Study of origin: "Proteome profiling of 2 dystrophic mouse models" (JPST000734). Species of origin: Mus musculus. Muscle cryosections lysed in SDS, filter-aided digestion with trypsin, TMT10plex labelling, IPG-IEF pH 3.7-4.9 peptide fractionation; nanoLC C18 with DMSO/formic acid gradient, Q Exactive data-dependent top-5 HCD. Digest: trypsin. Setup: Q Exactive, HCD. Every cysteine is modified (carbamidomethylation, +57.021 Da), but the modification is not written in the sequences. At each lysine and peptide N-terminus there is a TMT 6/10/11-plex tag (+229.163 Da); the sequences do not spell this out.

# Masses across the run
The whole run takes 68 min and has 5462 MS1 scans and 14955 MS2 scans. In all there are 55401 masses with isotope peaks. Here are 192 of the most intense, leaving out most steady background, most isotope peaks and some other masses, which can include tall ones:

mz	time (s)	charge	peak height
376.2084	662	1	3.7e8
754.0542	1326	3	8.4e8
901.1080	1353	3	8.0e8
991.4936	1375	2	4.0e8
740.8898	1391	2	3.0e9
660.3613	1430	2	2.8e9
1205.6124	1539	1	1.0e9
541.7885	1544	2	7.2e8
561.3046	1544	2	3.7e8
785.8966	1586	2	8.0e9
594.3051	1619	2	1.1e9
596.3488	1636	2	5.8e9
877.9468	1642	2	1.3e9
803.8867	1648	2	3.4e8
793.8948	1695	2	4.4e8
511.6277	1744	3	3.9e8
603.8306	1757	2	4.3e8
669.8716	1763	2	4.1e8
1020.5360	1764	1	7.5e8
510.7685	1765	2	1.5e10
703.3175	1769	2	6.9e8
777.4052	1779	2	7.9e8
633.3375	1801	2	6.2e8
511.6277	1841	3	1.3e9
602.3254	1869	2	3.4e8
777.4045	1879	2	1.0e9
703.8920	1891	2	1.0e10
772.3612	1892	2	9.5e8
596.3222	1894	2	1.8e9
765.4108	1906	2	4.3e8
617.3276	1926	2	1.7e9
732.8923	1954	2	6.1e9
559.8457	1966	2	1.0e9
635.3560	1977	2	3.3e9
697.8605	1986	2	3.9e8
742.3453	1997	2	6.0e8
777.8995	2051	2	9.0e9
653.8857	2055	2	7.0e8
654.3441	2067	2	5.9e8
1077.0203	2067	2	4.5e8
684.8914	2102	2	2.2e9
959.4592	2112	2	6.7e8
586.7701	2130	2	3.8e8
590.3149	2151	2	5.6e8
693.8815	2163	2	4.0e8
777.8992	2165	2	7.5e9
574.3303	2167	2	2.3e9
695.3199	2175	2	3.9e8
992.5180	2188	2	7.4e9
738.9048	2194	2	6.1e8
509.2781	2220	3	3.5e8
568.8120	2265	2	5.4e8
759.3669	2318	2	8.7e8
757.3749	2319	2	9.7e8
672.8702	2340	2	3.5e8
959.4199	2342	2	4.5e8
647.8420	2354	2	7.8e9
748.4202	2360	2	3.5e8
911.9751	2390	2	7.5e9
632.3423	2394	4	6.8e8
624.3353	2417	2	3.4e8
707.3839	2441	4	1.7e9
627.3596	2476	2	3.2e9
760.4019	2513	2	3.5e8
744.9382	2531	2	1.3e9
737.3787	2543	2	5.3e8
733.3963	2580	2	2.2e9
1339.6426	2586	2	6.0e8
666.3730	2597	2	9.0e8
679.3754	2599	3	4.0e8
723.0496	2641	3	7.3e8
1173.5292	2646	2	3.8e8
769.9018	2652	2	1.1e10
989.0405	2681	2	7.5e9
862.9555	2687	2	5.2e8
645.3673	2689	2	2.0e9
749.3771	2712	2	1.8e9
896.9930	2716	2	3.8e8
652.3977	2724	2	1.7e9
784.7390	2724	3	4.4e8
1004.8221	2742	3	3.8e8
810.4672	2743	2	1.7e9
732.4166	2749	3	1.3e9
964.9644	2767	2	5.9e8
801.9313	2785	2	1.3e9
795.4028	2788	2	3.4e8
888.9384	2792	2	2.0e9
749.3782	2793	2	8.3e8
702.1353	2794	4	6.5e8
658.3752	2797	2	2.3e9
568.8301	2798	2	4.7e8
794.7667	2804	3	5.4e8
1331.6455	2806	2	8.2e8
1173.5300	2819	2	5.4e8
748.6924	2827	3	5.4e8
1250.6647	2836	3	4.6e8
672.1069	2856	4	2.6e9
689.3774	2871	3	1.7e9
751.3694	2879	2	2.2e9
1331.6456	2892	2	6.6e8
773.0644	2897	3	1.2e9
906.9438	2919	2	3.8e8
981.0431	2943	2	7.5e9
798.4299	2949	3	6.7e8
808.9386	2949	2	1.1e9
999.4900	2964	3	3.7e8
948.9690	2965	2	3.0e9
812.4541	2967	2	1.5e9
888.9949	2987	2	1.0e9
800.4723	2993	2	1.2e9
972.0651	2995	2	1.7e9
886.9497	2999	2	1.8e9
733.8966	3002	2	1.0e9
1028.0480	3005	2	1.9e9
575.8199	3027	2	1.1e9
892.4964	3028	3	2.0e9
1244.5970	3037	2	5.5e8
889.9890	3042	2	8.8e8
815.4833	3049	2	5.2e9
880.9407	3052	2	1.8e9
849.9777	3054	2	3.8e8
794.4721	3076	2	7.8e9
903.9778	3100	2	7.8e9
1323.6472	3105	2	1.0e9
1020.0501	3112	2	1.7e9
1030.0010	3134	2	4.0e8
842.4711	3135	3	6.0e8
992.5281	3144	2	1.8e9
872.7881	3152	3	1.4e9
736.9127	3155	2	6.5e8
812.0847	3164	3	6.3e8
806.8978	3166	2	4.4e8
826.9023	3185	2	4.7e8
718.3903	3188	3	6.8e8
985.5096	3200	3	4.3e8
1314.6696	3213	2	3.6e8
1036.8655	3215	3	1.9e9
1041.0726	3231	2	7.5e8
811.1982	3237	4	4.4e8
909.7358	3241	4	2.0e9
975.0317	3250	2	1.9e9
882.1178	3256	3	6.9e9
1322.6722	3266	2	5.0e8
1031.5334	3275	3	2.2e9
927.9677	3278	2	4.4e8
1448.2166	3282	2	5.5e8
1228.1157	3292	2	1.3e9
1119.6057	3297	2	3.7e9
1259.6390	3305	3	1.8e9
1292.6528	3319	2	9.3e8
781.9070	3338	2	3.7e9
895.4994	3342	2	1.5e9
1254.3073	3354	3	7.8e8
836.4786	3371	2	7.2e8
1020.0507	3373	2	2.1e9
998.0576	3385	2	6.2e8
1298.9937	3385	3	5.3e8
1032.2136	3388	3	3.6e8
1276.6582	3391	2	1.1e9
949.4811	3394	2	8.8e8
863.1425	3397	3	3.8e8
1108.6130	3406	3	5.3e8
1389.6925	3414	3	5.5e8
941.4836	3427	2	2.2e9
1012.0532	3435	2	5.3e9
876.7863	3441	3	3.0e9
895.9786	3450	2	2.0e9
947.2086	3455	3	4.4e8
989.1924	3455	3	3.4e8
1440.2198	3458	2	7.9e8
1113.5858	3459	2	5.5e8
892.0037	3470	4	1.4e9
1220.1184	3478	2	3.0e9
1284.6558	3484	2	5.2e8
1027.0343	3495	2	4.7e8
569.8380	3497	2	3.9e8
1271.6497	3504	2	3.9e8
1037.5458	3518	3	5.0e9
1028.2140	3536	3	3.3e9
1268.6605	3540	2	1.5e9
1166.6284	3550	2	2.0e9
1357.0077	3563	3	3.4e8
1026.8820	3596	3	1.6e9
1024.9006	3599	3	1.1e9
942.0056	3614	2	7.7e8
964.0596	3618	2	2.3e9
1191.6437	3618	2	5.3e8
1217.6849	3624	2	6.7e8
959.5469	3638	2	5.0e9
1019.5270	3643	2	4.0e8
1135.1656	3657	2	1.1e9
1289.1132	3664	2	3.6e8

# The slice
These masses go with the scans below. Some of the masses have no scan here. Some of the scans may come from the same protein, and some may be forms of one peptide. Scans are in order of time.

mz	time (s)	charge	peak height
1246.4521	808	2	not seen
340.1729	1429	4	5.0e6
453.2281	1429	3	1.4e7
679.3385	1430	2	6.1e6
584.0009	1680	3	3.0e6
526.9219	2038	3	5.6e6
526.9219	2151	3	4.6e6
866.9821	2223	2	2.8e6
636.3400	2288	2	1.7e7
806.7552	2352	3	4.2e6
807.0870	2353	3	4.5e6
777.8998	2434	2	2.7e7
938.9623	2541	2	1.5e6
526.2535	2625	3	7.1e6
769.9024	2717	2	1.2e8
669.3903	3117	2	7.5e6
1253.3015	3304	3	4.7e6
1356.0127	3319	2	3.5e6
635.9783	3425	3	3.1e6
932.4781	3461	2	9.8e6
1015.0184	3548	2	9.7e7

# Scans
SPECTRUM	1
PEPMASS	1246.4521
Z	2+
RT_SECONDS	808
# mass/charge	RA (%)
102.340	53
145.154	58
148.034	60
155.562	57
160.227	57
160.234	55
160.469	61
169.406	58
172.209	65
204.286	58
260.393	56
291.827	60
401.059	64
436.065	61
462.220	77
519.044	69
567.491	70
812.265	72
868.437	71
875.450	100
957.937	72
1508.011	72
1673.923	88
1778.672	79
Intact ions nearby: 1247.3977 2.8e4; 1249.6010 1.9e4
Matched peaks: nothing assigned
Rank 1: unassigned

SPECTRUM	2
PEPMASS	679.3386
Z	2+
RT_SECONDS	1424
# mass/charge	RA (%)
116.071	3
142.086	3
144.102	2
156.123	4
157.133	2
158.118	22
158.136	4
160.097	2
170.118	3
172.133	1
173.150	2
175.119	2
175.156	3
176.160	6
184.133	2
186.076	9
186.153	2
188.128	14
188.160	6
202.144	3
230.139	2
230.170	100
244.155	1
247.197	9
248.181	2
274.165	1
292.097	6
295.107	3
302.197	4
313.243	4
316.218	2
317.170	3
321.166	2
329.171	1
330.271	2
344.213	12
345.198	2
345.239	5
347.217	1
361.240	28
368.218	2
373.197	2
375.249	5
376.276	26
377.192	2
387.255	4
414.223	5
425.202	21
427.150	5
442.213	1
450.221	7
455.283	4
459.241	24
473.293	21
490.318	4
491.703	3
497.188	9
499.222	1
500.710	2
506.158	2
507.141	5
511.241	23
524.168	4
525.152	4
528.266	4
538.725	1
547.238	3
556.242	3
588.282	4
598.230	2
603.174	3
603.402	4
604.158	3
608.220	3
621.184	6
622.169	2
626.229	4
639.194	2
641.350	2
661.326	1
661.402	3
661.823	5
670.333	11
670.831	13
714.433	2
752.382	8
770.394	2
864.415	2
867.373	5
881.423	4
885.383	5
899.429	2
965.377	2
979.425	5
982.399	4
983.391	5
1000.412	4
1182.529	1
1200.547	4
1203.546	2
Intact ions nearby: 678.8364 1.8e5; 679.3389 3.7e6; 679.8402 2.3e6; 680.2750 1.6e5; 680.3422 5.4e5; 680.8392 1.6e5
Matched peaks: 230.170: cleaved tag; 316.218: a(1); 344.213: b(1); 376.276: y(1); 442.213: b(2)-NH3; 450.221: y(5)++; 459.241: b(2); 473.293: y(2)-NH3; 490.318: y(2); 499.222: y(6)-NH3++; 524.168: internal EE[+37.9469]LN; 525.152: internal DEE[+37.9469]L; 588.282: b(3); 603.402: y(3); 670.333: p-H2O++; 670.831: p-H2O++ isotope; 752.382: y(4)-H2O; 770.394: y(4); 881.423: y(5)-H2O; 899.429: y(5); 965.377: b(6)-NH3; 982.399: b(6)
Rank 1: NDEELNK plus a calcium ion in place of two protons (+37.947 Da), site not determined 0.90
From: Histone H2A type 1-B (H2ac4, C0HKE1) (or a close relative)

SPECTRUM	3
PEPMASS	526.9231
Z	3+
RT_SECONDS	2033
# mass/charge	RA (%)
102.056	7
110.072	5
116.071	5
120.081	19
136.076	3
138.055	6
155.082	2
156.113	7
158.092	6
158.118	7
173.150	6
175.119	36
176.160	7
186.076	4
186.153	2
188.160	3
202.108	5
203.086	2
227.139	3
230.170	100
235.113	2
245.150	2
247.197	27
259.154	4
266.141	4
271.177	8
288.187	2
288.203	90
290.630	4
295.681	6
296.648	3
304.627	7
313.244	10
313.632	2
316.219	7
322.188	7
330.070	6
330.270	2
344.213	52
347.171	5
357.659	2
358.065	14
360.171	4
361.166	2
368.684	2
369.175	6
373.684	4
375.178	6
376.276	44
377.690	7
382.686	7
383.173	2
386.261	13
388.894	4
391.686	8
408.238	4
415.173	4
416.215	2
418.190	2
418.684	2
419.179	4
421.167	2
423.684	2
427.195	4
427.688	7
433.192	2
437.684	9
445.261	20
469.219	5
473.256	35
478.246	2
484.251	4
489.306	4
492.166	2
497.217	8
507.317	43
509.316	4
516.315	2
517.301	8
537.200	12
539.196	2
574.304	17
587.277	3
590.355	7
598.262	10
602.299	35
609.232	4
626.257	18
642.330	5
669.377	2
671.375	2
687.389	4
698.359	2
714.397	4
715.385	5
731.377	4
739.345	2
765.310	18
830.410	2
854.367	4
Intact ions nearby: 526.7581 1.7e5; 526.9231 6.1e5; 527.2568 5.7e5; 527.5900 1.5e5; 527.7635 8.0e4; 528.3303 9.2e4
Matched peaks: 102.056: E immonium; 230.170: cleaved tag; 316.219: a(1); 344.213: b(1); 376.276: y(1); 445.261: a(2); 473.256: b(2); 489.306: y(2)-H2O; 507.317: y(2); 590.355: y(3)-CH4SO; 598.262: a(3); 609.232: b(3)-NH3; 626.257: b(3); 739.345: b(4); 854.367: b(5)
Rank 1: NEELDAM[+15.9949]MK and an aluminium ion in place of three protons (+23.958 Da), position not fixed by the fragments 0.90
From: Myosin regulatory light chain 11 (Myl11, P97457)

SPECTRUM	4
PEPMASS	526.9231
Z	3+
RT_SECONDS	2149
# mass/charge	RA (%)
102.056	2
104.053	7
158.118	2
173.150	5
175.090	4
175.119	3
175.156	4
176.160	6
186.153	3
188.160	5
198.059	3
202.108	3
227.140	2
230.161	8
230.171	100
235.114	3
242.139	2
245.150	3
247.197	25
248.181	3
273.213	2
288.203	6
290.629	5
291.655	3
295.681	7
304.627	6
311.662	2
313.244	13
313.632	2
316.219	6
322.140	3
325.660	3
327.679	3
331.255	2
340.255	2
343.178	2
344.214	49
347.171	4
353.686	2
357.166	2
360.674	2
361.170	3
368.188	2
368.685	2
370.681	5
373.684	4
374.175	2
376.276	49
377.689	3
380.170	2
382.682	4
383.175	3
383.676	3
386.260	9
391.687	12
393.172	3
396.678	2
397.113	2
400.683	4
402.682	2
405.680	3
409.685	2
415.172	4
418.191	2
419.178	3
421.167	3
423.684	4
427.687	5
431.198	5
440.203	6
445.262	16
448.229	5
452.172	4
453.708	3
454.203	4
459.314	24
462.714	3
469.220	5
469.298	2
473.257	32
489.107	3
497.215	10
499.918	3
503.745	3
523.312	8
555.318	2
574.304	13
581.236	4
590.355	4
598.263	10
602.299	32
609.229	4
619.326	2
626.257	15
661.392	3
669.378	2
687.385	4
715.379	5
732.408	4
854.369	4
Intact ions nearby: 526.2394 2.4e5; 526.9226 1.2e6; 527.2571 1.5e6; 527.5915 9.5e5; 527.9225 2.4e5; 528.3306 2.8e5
The same precursor as scan 3, but 2 min later. A modification may sit on another residue here, which would move the fragments between the two sites. Shared peaks include scan 3's b(1), b(2), b(3), b(5) and y(1).
Matched peaks: 102.056: E immonium; 104.053: M immonium; 230.171: cleaved tag; 295.681: y(3)-CH4SO++; 316.219: a(1); 327.679: y(3)++; 344.214: b(1); 376.276: y(1); 431.198: internal LDAM; 445.262: a(2); 459.314: y(2)-CH4SO; 473.257: b(2); 523.312: y(2); 590.355: y(3)-CH4SO; 598.263: a(3); 609.229: b(3)-NH3; 626.257: b(3); 661.392: y(4)-CH4SO; 854.369: b(5)
Rank 1: NEELDAMM[+15.9949]K, carrying an aluminium ion in place of three protons (+23.958 Da) at an undetermined site 0.85
From: Myosin regulatory light chain 11 (Myl11, P97457)

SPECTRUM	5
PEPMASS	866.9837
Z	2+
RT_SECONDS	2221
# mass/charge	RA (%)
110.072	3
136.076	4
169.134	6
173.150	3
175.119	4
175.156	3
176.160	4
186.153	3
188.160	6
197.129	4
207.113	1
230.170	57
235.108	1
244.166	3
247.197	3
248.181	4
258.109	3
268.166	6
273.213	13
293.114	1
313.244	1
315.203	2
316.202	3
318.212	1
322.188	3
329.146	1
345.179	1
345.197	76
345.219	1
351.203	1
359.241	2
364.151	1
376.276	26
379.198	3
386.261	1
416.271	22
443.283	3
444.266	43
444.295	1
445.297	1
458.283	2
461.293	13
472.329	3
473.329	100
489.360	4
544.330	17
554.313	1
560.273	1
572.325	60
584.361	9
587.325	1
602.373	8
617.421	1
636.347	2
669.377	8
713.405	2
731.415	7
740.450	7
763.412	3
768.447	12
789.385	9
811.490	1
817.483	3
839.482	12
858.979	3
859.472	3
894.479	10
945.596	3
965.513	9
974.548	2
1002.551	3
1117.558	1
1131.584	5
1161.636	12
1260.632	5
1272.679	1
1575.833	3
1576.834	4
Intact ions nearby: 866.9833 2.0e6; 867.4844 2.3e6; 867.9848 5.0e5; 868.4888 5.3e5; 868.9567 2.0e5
Matched peaks: 136.076: Y immonium; 169.134: internal PV-CO; 197.129: internal PV; 207.113: internal AY-CO; 230.170: cleaved tag; 235.108: internal AY; 268.166: internal PVA; 293.114: internal YE; 345.197: b(1); 364.151: internal AYE; 376.276: y(1); 416.271: a(2); 444.266: b(2); 473.329: y(2); 544.330: a(3); 554.313: b(3)-H2O; 560.273: internal PVAYE; 572.325: b(3); 584.361: y(3)-H2O; 602.373: y(3); 636.347: y(9)-H2O++; 669.377: b(4); 713.405: y(4)-H2O; 731.415: y(4); 740.450: a(5); 768.447: b(5); 811.490: a(6); 839.482: b(6); 894.479: y(5); 965.513: y(6); 974.548: a(7); 1002.551: b(7); 1131.584: b(8); 1161.636: y(8); 1260.632: b(9); 1272.679: y(9)-NH3
Rank 1: DVQPVAYEEPK 0.99
From: Mothers against decapentaplegic homolog 5 (Smad5, P97454)

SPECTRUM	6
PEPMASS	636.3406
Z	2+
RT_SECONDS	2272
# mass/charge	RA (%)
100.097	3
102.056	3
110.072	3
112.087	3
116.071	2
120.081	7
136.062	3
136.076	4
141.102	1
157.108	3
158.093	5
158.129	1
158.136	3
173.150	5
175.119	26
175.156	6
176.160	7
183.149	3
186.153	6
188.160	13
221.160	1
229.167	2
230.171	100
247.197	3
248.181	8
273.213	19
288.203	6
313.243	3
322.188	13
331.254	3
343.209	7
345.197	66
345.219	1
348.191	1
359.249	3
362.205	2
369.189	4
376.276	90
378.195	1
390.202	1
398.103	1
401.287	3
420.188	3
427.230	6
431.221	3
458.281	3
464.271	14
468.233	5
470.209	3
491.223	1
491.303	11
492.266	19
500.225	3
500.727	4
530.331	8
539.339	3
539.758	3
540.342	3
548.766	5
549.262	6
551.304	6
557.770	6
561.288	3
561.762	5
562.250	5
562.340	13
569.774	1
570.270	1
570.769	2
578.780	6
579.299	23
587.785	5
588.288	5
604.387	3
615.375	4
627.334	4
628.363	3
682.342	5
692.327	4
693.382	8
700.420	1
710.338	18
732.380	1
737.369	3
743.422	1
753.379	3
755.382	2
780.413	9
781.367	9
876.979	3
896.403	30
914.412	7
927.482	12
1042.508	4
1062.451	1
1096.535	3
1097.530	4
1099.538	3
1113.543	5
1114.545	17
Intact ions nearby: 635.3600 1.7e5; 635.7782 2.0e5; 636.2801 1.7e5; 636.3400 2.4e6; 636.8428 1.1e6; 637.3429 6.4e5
Matched peaks: 120.081: F immonium; 230.171: cleaved tag; 345.197: b(1); 359.249: y(1)-NH3; 376.276: y(1); 464.271: a(2); 491.303: y(2); 492.266: b(2); 551.304: a(3); 561.288: b(3)-H2O; 562.340: y(3); 579.299: b(3); 627.334: p-H2O++; 682.342: a(4); 692.327: b(4)-H2O; 693.382: y(4); 710.338: b(4); 780.413: y(5); 896.403: b(6); 927.482: y(6)
Rank 1: DFSMADK 0.99
From: Coatomer subunit beta' (Copb2, O55029)

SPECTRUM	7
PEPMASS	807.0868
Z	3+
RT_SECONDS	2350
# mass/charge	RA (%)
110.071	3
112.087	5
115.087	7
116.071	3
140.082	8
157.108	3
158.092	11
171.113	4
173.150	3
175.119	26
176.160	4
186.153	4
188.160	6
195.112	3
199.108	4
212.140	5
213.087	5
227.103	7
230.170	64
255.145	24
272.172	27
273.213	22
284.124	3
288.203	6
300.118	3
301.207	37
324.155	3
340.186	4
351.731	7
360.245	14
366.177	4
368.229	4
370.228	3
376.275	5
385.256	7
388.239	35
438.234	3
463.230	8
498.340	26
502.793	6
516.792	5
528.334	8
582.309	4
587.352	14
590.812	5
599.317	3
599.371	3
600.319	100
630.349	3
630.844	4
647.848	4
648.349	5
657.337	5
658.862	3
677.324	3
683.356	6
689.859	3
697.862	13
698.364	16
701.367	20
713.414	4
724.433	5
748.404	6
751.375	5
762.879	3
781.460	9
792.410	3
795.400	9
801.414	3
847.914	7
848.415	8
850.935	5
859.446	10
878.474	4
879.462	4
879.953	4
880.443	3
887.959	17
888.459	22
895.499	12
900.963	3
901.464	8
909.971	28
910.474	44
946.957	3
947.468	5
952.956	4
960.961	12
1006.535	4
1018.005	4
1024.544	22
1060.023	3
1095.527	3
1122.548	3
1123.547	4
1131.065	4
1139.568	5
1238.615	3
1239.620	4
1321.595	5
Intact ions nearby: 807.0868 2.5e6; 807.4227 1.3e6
Matched peaks: 112.087: R-NH3 immonium; 157.108: y(1)-H2O; 158.092: y(1)-NH3; 171.113: internal TP-CO; 175.119: y(1); 195.112: internal PP; 199.108: internal TP; 213.087: internal PD; 227.103: internal PE; 230.170: cleaved tag; 255.145: y(2)-NH3; 272.172: y(2); 273.213: a(1); 284.124: internal GPE; 300.118: internal SPD; 301.207: b(1); 324.155: internal PPE; 340.186: internal PEL; 360.245: a(2); 368.229: y(3)-NH3; 370.228: b(2)-H2O; 385.256: y(3); 388.239: b(2); 498.340: y(4); 582.309: b(4)-H2O; 590.812: b(9)++; 600.319: b(4); 683.356: b(5)-H2O; 697.862: b(11)++; 698.364: b(11)++ isotope; 701.367: b(5); 724.433: y(6); 781.460: y(7); 847.914: b(14)++; 848.415: b(14)++ isotope; 850.935: y(15)-NH3++; 859.446: y(15)++; 878.474: y(8)-NH3; 895.499: y(8); 900.963: y(16)-H2O++; 901.464: y(16)-NH3++; 909.971: y(16)++; 910.474: y(16)++ isotope; 960.961: b(16)++; 1006.535: y(9)-H2O; 1024.544: y(9); 1122.548: y(10)-NH3; 1123.547: y(10)-NH3 isotope; 1139.568: y(10)
Rank 1: ASPDTPPERVDENGPELLPR with an M+1 precursor 0.90
From: Stalled ribosome sensor GCN1 (Gcn1, E9PVA8)

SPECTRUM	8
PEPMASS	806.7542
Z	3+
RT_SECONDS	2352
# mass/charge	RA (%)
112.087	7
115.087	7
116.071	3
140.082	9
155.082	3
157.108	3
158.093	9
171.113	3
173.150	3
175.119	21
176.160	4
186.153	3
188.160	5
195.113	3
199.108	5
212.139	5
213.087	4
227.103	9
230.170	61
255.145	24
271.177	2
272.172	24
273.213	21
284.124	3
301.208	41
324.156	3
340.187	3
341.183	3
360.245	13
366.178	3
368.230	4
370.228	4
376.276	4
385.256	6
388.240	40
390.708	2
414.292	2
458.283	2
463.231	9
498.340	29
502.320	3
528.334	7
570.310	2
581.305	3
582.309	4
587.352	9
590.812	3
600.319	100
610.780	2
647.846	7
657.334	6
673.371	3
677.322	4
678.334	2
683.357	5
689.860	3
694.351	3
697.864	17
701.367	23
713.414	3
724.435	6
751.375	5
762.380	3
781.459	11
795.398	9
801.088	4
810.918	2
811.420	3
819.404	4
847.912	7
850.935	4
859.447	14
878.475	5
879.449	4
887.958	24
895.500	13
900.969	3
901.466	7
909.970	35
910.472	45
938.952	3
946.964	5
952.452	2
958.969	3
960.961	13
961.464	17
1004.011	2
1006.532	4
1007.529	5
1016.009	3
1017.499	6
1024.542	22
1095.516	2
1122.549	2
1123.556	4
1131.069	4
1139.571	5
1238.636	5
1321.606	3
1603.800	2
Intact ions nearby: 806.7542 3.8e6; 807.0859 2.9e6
Matched peaks: 112.087: R-NH3 immonium; 155.082: internal GP; 157.108: y(1)-H2O; 158.093: y(1)-NH3; 171.113: internal TP-CO; 175.119: y(1); 195.113: internal PP; 199.108: internal TP; 213.087: internal PD; 227.103: internal PE; 230.170: cleaved tag; 255.145: y(2)-NH3; 272.172: y(2); 273.213: a(1); 284.124: internal GPE; 301.208: b(1); 324.156: internal PPE; 340.187: internal PEL; 360.245: a(2); 368.230: y(3)-NH3; 370.228: b(2)-H2O; 385.256: y(3); 388.240: b(2); 498.340: y(4); 582.309: b(4)-H2O; 590.812: b(9)++; 600.319: b(4); 673.371: a(5); 683.357: b(5)-H2O; 694.351: internal PPERVD; 697.864: b(11)++; 701.367: b(5); 724.435: y(6); 762.380: b(12)++; 781.459: y(7); 810.918: y(14)++; 811.420: y(14)++ isotope; 819.404: b(13)++; 847.912: b(14)++; 850.935: y(15)-NH3++; 859.447: y(15)++; 878.475: y(8)-NH3; 895.500: y(8); 900.969: y(16)-H2O++; 901.466: y(16)-NH3++; 909.970: y(16)++; 910.472: y(16)++ isotope; 952.452: b(16)-NH3++; 958.969: y(17)-NH3++; 960.961: b(16)++; 961.464: b(16)++ isotope; 1006.532: y(9)-H2O; 1007.529: y(9)-H2O isotope; 1016.009: y(18)++; 1017.499: b(17)++; 1024.542: y(9); 1139.571: y(10); 1238.636: y(11); 1603.800: y(14)-NH3
Rank 1: ASPDTPPERVDENGPELLPR 0.99
From: Stalled ribosome sensor GCN1 (Gcn1, E9PVA8)

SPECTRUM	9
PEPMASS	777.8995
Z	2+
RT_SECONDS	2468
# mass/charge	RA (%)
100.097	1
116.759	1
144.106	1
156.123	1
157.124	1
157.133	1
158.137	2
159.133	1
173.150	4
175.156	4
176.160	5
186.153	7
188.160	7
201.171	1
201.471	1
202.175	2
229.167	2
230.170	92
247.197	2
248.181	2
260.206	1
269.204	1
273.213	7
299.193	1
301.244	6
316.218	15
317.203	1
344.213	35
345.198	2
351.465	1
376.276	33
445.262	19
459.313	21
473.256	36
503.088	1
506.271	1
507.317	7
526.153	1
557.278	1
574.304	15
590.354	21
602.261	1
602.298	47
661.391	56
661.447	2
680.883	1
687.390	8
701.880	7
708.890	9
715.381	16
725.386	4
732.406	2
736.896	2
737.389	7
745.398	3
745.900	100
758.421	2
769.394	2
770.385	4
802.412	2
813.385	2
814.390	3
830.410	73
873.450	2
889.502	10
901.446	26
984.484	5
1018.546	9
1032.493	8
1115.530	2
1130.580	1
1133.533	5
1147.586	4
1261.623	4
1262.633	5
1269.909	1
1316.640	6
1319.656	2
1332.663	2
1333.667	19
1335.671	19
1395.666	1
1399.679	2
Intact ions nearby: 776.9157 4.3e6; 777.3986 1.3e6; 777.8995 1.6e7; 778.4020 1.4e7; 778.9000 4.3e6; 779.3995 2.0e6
Relative to scan 3, the neutral mass is about 23.96 Da lighter. Recurring here: that scan's b(1), b(2), y(1) and y(2). Moved by the same mass: that scan's b(3) to 602.298, b(4) to 715.381, b(5) to 830.410.
Matched peaks: 230.170: cleaved tag; 316.218: a(1); 344.213: b(1); 376.276: y(1); 445.262: a(2); 473.256: b(2); 507.317: y(2); 574.304: a(3); 590.354: y(3)-CH4SO; 602.298: b(3); 661.391: y(4)-CH4SO; 687.390: a(4); 715.381: b(4); 725.386: y(4); 745.900: p-CH4SO++; 802.412: a(5); 813.385: b(5)-NH3; 830.410: b(5); 873.450: a(6); 889.502: y(6)-CH4SO; 901.446: b(6); 984.484: b(7)-CH4SO; 1018.546: y(7)-CH4SO; 1115.530: b(8)-CH4SO; 1147.586: y(8)-CH4SO
Rank 1: NEELDAM[+15.9949]MK 0.85 or NEELDAMM[+15.9949]K 0.15
From: Myosin regulatory light chain 11 (Myl11, P97457)

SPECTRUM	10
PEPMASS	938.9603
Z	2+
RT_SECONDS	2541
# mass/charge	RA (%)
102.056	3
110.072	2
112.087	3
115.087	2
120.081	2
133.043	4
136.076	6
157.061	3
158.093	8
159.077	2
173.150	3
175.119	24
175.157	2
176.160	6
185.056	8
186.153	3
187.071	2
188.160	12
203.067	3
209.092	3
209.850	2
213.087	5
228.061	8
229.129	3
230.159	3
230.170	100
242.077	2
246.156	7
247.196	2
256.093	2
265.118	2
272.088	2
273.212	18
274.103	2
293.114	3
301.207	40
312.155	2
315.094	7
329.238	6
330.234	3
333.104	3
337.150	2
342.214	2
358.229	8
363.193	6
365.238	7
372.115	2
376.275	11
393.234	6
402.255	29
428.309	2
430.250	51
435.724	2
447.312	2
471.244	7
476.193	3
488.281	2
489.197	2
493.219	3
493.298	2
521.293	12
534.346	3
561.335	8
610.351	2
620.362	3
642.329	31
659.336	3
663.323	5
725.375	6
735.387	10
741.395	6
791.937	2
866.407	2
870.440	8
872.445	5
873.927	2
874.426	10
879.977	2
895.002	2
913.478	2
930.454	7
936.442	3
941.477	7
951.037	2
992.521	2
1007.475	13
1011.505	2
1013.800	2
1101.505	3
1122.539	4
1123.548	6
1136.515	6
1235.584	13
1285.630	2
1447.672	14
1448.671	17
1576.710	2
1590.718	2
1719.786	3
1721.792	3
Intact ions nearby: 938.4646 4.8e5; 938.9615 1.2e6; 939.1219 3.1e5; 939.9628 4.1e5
Matched peaks: 102.056: E immonium; 112.087: R-NH3 immonium; 133.043: C(cam) immonium; 158.093: y(1)-NH3; 159.077: internal SA; 175.119: y(1); 213.087: internal PD; 229.129: y(2)-NH3; 230.170: cleaved tag; 246.156: y(2); 273.212: a(1); 301.207: b(1); 312.155: internal PDV; 402.255: a(2); 430.250: b(2); 476.193: y(4)-NH3; 493.219: y(4); 642.329: b(4); 663.323: y(6); 741.395: b(5); 870.440: b(6); 913.478: a(7); 936.442: y(8); 941.477: b(7); 1007.475: y(9); 1101.505: b(8); 1136.515: y(10); 1235.584: y(11); 1285.630: b(10); 1447.672: y(13); 1448.671: y(13) isotope; 1576.710: y(14)
Rank 1: AEPDVEACIAVCSAR 0.99
From: Rho guanine nucleotide exchange factor 17 (Arhgef17, Q80U35)

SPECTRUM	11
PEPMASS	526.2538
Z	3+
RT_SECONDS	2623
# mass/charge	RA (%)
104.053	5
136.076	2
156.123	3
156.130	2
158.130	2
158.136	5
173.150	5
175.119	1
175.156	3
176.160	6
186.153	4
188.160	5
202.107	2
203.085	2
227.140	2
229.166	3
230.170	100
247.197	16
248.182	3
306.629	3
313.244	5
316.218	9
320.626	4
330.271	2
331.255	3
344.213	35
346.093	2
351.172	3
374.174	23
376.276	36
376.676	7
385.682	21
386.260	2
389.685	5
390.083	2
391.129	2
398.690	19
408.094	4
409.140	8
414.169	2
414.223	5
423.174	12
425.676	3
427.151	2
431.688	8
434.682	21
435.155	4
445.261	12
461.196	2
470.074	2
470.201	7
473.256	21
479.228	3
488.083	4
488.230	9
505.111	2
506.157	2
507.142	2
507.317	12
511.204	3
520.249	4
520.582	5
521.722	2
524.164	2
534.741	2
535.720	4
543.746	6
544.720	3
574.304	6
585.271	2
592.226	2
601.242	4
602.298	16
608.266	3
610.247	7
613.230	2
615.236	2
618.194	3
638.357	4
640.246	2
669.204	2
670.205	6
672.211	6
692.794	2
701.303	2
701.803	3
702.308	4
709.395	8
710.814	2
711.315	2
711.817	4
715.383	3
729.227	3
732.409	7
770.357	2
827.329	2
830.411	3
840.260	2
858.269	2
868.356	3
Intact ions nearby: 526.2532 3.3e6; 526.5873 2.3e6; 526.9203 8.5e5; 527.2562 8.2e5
Matched peaks: nothing assigned
Rank 1: no peptide assigned

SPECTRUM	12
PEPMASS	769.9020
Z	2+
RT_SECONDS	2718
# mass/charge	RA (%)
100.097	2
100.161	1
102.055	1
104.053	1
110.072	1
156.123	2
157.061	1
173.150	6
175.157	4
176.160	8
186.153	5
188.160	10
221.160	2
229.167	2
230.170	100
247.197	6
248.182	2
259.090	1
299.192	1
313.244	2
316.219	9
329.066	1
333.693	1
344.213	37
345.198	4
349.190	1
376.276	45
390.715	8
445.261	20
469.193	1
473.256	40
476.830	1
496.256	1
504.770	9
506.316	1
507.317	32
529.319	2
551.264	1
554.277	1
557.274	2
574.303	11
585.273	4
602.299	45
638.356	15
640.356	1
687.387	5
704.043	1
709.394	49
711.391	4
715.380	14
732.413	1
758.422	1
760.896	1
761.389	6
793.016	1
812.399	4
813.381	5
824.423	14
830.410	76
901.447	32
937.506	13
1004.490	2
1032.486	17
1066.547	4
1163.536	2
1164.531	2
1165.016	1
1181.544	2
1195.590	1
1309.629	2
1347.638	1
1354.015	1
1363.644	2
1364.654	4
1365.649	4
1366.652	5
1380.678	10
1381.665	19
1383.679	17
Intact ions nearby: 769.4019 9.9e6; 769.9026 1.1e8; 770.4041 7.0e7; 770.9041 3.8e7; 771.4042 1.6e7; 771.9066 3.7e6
Relative to scan 9, the neutral mass is about 15.99 Da lighter. Shared peaks include that scan's b(1), b(2), b(3), b(4), b(5), b(6), y(1) and y(2). Moved by the same mass: that scan's y(4) to 709.394.
Matched peaks: 102.055: E immonium; 104.053: M immonium; 230.170: cleaved tag; 259.090: internal EE; 316.219: a(1); 344.213: b(1); 376.276: y(1); 445.261: a(2); 473.256: b(2); 507.317: y(2); 574.303: a(3); 585.273: b(3)-NH3; 602.299: b(3); 638.356: y(3); 687.387: a(4); 709.394: y(4); 715.380: b(4); 760.896: p-H2O++; 761.389: p-NH3++; 812.399: b(5)-H2O; 813.381: b(5)-NH3; 824.423: y(5); 830.410: b(5); 901.447: b(6); 937.506: y(6); 1004.490: a(7); 1032.486: b(7); 1066.547: y(7); 1163.536: b(8); 1164.531: b(8) isotope; 1195.590: y(8)
Rank 1: NEELDAMMK 0.99
From: Myosin regulatory light chain 11 (Myl11, P97457)

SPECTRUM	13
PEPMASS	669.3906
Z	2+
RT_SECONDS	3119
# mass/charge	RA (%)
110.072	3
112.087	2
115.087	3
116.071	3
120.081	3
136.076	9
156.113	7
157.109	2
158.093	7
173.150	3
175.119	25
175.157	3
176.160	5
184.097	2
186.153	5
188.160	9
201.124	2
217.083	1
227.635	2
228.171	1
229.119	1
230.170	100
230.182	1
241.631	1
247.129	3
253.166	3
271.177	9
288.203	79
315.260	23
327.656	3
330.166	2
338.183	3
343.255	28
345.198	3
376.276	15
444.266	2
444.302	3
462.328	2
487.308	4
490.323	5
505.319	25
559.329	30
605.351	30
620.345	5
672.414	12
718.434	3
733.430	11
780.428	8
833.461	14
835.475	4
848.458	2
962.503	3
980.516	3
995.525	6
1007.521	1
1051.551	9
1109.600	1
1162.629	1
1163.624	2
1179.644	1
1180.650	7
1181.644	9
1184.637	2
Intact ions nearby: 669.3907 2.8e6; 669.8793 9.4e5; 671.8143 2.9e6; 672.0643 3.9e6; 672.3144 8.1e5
Matched peaks: 120.081: F immonium; 230.170: cleaved tag; 315.260: a(1); 343.255: b(1); 376.276: y(1); 462.328: a(2); 487.308: y(2)-H2O; 490.323: b(2); 505.319: y(2); 605.351: b(3); 620.345: y(3); 718.434: b(4); 733.430: y(4); 833.461: b(5); 848.458: y(5); 962.503: b(6); 995.525: y(6)
Rank 1: LFDLDEK 0.99
From: Protein SAAL1 (Saal1, Q9D2C2)
Apparently also in the isolation window: ITDLYTDLR/2 at m/z 669.88, with 175.119: y(1); 288.203: y(2); 444.302: b(2); 559.329: b(3); 672.414: b(4); 780.428: y(6); 835.475: b(5); 1051.551: b(7)

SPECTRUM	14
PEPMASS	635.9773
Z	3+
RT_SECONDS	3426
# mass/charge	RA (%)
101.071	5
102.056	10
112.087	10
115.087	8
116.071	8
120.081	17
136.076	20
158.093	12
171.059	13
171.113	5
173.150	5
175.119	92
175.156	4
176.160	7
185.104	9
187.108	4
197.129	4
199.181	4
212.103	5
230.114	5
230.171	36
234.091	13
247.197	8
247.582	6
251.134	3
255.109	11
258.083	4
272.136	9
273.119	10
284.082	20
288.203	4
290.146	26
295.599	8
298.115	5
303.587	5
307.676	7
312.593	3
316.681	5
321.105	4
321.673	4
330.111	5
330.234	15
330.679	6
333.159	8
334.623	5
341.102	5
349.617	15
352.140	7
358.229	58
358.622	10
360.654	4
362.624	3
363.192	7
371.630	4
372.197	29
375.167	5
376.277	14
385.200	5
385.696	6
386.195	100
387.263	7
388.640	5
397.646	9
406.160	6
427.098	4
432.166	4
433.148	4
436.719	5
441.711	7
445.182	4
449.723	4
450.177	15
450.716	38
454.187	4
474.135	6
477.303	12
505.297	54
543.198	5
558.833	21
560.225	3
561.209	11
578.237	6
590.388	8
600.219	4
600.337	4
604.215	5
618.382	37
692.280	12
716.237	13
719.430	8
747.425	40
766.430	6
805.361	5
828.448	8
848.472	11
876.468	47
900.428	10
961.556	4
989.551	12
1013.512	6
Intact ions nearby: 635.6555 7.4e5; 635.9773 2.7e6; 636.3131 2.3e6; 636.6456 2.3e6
Matched peaks: 101.071: Q immonium; 102.056: E immonium; 112.087: R-NH3 immonium; 120.081: F immonium; 158.093: y(1)-NH3; 175.119: y(1); 230.171: cleaved tag; 272.136: y(2)-H2O; 273.119: y(2)-NH3; 290.146: y(2); 330.234: a(1); 358.229: b(1); 432.166: y(3)-H2O; 433.148: y(3)-NH3; 450.177: y(3); 477.303: a(2); 505.297: b(2); 560.225: y(4)-H2O; 561.209: y(4)-NH3; 578.237: y(4); 590.388: a(3); 618.382: b(3); 900.428: b(5); 1013.512: b(6)
Rank 1: QFLEELLTTQCDR, carrying an aluminium ion in place of three protons (+23.958 Da) at an undetermined site 0.90
From: Myosin regulatory light chain 11 (Myl11, P97457)

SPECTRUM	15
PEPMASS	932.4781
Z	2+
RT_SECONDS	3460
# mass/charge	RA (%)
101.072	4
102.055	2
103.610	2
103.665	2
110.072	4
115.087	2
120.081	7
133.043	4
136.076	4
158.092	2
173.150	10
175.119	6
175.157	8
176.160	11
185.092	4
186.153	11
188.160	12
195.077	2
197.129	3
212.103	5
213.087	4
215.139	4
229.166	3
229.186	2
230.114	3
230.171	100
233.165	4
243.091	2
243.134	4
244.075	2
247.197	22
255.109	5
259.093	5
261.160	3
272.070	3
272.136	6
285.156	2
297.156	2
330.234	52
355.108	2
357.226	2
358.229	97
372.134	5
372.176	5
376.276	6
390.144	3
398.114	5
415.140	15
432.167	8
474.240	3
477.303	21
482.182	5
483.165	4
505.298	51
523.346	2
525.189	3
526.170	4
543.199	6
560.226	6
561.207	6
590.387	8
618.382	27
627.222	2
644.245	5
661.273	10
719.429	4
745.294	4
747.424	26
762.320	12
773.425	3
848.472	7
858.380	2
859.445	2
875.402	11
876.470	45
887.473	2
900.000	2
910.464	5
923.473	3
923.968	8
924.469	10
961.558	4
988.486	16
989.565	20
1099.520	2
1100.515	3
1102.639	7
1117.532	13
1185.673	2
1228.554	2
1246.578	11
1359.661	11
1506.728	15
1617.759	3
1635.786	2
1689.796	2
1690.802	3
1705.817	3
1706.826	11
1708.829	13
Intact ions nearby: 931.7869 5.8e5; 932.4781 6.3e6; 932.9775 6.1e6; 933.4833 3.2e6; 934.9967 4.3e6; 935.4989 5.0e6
Compared with scan 14, the neutral mass is about 41.97 Da lighter. Shared peaks include that scan's b(1), b(2), b(3) and y(1).
Matched peaks: 101.072: Q immonium; 102.055: E immonium; 120.081: F immonium; 133.043: C(cam) immonium; 158.092: y(1)-NH3; 175.119: y(1); 197.129: internal LT-H2O; 212.103: internal TQ-H2O; 215.139: internal LT; 230.114: internal TQ; 230.171: cleaved tag; 233.165: internal FL-CO; 243.134: internal LE; 255.109: y(2)-NH3; 259.093: internal EE; 261.160: internal FL; 272.136: y(2); 330.234: a(1); 358.229: b(1); 372.134: internal TQC-H2O; 372.176: internal LEE; 390.144: internal TQC; 415.140: y(3)-NH3; 432.167: y(3); 477.303: a(2); 505.298: b(2); 543.199: y(4)-NH3; 560.226: y(4); 590.387: a(3); 618.382: b(3); 644.245: y(5)-NH3; 661.273: y(5); 719.429: a(4); 745.294: y(6)-NH3; 747.424: b(4); 762.320: y(6); 848.472: a(5); 858.380: y(7)-NH3; 859.445: b(5)-NH3; 875.402: y(7); 876.470: b(5); 923.473: p-H2O++; 923.968: p-NH3++; 924.469: p-NH3++ isotope; 988.486: y(8); 1099.520: y(9)-H2O; 1100.515: y(9)-NH3; 1102.639: b(7); 1117.532: y(9); 1185.673: b(8)-H2O; 1228.554: y(10)-H2O; 1246.578: y(10); 1359.661: y(11); 1506.728: y(12)
Rank 1: QFLEELLTTQCD[-18.0106]R 0.90
From: Myosin regulatory light chain 11 (Myl11, P97457)

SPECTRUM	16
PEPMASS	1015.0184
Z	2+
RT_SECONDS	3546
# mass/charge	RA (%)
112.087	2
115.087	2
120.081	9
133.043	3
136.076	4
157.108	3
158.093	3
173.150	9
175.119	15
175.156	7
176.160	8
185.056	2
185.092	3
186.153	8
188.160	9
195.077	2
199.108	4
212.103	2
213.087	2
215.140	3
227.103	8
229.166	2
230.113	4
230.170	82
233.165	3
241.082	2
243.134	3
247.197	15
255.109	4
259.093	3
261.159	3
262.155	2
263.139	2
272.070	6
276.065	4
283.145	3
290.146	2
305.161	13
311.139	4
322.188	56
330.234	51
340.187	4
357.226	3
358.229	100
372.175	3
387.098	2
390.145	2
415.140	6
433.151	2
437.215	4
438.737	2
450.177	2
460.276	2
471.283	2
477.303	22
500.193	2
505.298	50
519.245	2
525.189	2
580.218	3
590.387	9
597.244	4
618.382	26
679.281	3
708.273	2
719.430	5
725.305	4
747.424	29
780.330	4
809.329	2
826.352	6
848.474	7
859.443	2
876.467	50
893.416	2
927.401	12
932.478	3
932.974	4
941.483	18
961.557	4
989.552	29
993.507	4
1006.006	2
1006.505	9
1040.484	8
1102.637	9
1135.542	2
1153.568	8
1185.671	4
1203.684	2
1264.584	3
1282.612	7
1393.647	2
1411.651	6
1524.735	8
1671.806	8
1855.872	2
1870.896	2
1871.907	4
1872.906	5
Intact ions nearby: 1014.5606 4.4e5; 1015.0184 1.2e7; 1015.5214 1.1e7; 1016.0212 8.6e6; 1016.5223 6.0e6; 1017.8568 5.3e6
Relative to scan 14, the neutral mass is about 123.11 Da heavier. Recurring here: that scan's b(1), b(2) and b(3).
Matched peaks: 112.087: R-NH3 immonium; 120.081: F immonium; 133.043: C(cam) immonium; 212.103: internal TQ-H2O; 215.140: internal LT; 230.113: internal TQ; 230.170: cleaved tag; 233.165: internal FL-CO; 241.082: internal EE-H2O; 243.134: internal LE; 259.093: internal EE; 261.159: internal FL; 276.065: internal CD; 305.161: y(2)-NH3; 322.188: y(2); 330.234: a(1); 358.229: b(1); 372.175: internal LEE; 390.145: internal TQC; 437.215: y(3); 477.303: a(2); 505.298: b(2); 519.245: internal FLEE; 580.218: y(4)-NH3; 590.387: a(3); 597.244: y(4); 618.382: b(3); 708.273: y(5)-NH3; 719.430: a(4); 725.305: y(5); 747.424: b(4); 809.329: y(6)-NH3; 826.352: y(6); 848.474: a(5); 859.443: b(5)-NH3; 876.467: b(5); 927.401: y(7); 932.478: b(13)++; 932.974: b(13)++ isotope; 961.557: a(6); 989.552: b(6); 1006.006: p-H2O++; 1006.505: p-NH3++; 1040.484: y(8); 1102.637: b(7); 1153.568: y(9); 1185.671: b(8)-H2O; 1203.684: b(8); 1282.612: y(10); 1393.647: y(11)-H2O; 1411.651: y(11); 1524.735: y(12); 1671.806: y(13)
Rank 1: QFLEELLTTQCDRF 0.99
From: Myosin regulatory light chain 11 (Myl11, P97457)

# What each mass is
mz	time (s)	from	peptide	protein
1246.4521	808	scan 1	no label	-
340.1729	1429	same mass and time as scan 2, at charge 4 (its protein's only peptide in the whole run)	NDEELNK + a calcium ion in place of two protons (+37.947 Da) (site open)	H2ac4 (or a close relative) (rests on one peptide)
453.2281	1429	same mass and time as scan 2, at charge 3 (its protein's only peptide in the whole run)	NDEELNK + a calcium ion in place of two protons (+37.947 Da) (site open)	H2ac4 (or a close relative) (rests on one peptide)
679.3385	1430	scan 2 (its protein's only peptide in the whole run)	NDEELNK with a calcium ion in place of two protons (+37.947 Da); the site is not settled	H2ac4 (or a close relative) (rests on one peptide)
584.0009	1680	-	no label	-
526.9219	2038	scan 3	NEELDAM[+15.9949]MK with an aluminium ion in place of three protons (+23.958 Da); the site is not settled	Myl11
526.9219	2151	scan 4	NEELDAMM[+15.9949]K with an aluminium ion in place of three protons (+23.958 Da); the site is not settled	Myl11
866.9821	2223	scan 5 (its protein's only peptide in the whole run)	DVQPVAYEEPK	Smad5 (rests on one peptide)
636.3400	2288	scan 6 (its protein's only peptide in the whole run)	DFSMADK	Copb2 (rests on one peptide)
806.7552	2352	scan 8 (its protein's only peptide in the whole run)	ASPDTPPERVDENGPELLPR	Gcn1 (rests on one peptide)
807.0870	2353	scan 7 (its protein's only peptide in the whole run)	ASPDTPPERVDENGPELLPR with an M+1 precursor	Gcn1 (rests on one peptide)
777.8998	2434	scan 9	NEELDAM[+15.9949]MK (site uncertain)	Myl11
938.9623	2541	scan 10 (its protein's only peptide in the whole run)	AEPDVEACIAVCSAR	Arhgef17 (rests on one peptide)
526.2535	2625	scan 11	no label	-
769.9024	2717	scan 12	NEELDAMMK	Myl11
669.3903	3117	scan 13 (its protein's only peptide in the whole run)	LFDLDEK	Saal1 (rests on one peptide)
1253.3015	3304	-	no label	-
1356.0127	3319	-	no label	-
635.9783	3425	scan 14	QFLEELLTTQCDR with an aluminium ion in place of three protons (+23.958 Da) (unlocalised)	Myl11
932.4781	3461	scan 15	QFLEELLTTQCD[-18.0106]R	Myl11
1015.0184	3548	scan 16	QFLEELLTTQCDRF	Myl11

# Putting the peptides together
- Scans 3, 4, 9, 12, 14, 15 and 16: 3 peptides of Myosin regulatory light chain 11 (Myl11, P97457). These scans cover residues 64-72 and 118-131 of its 169 residues.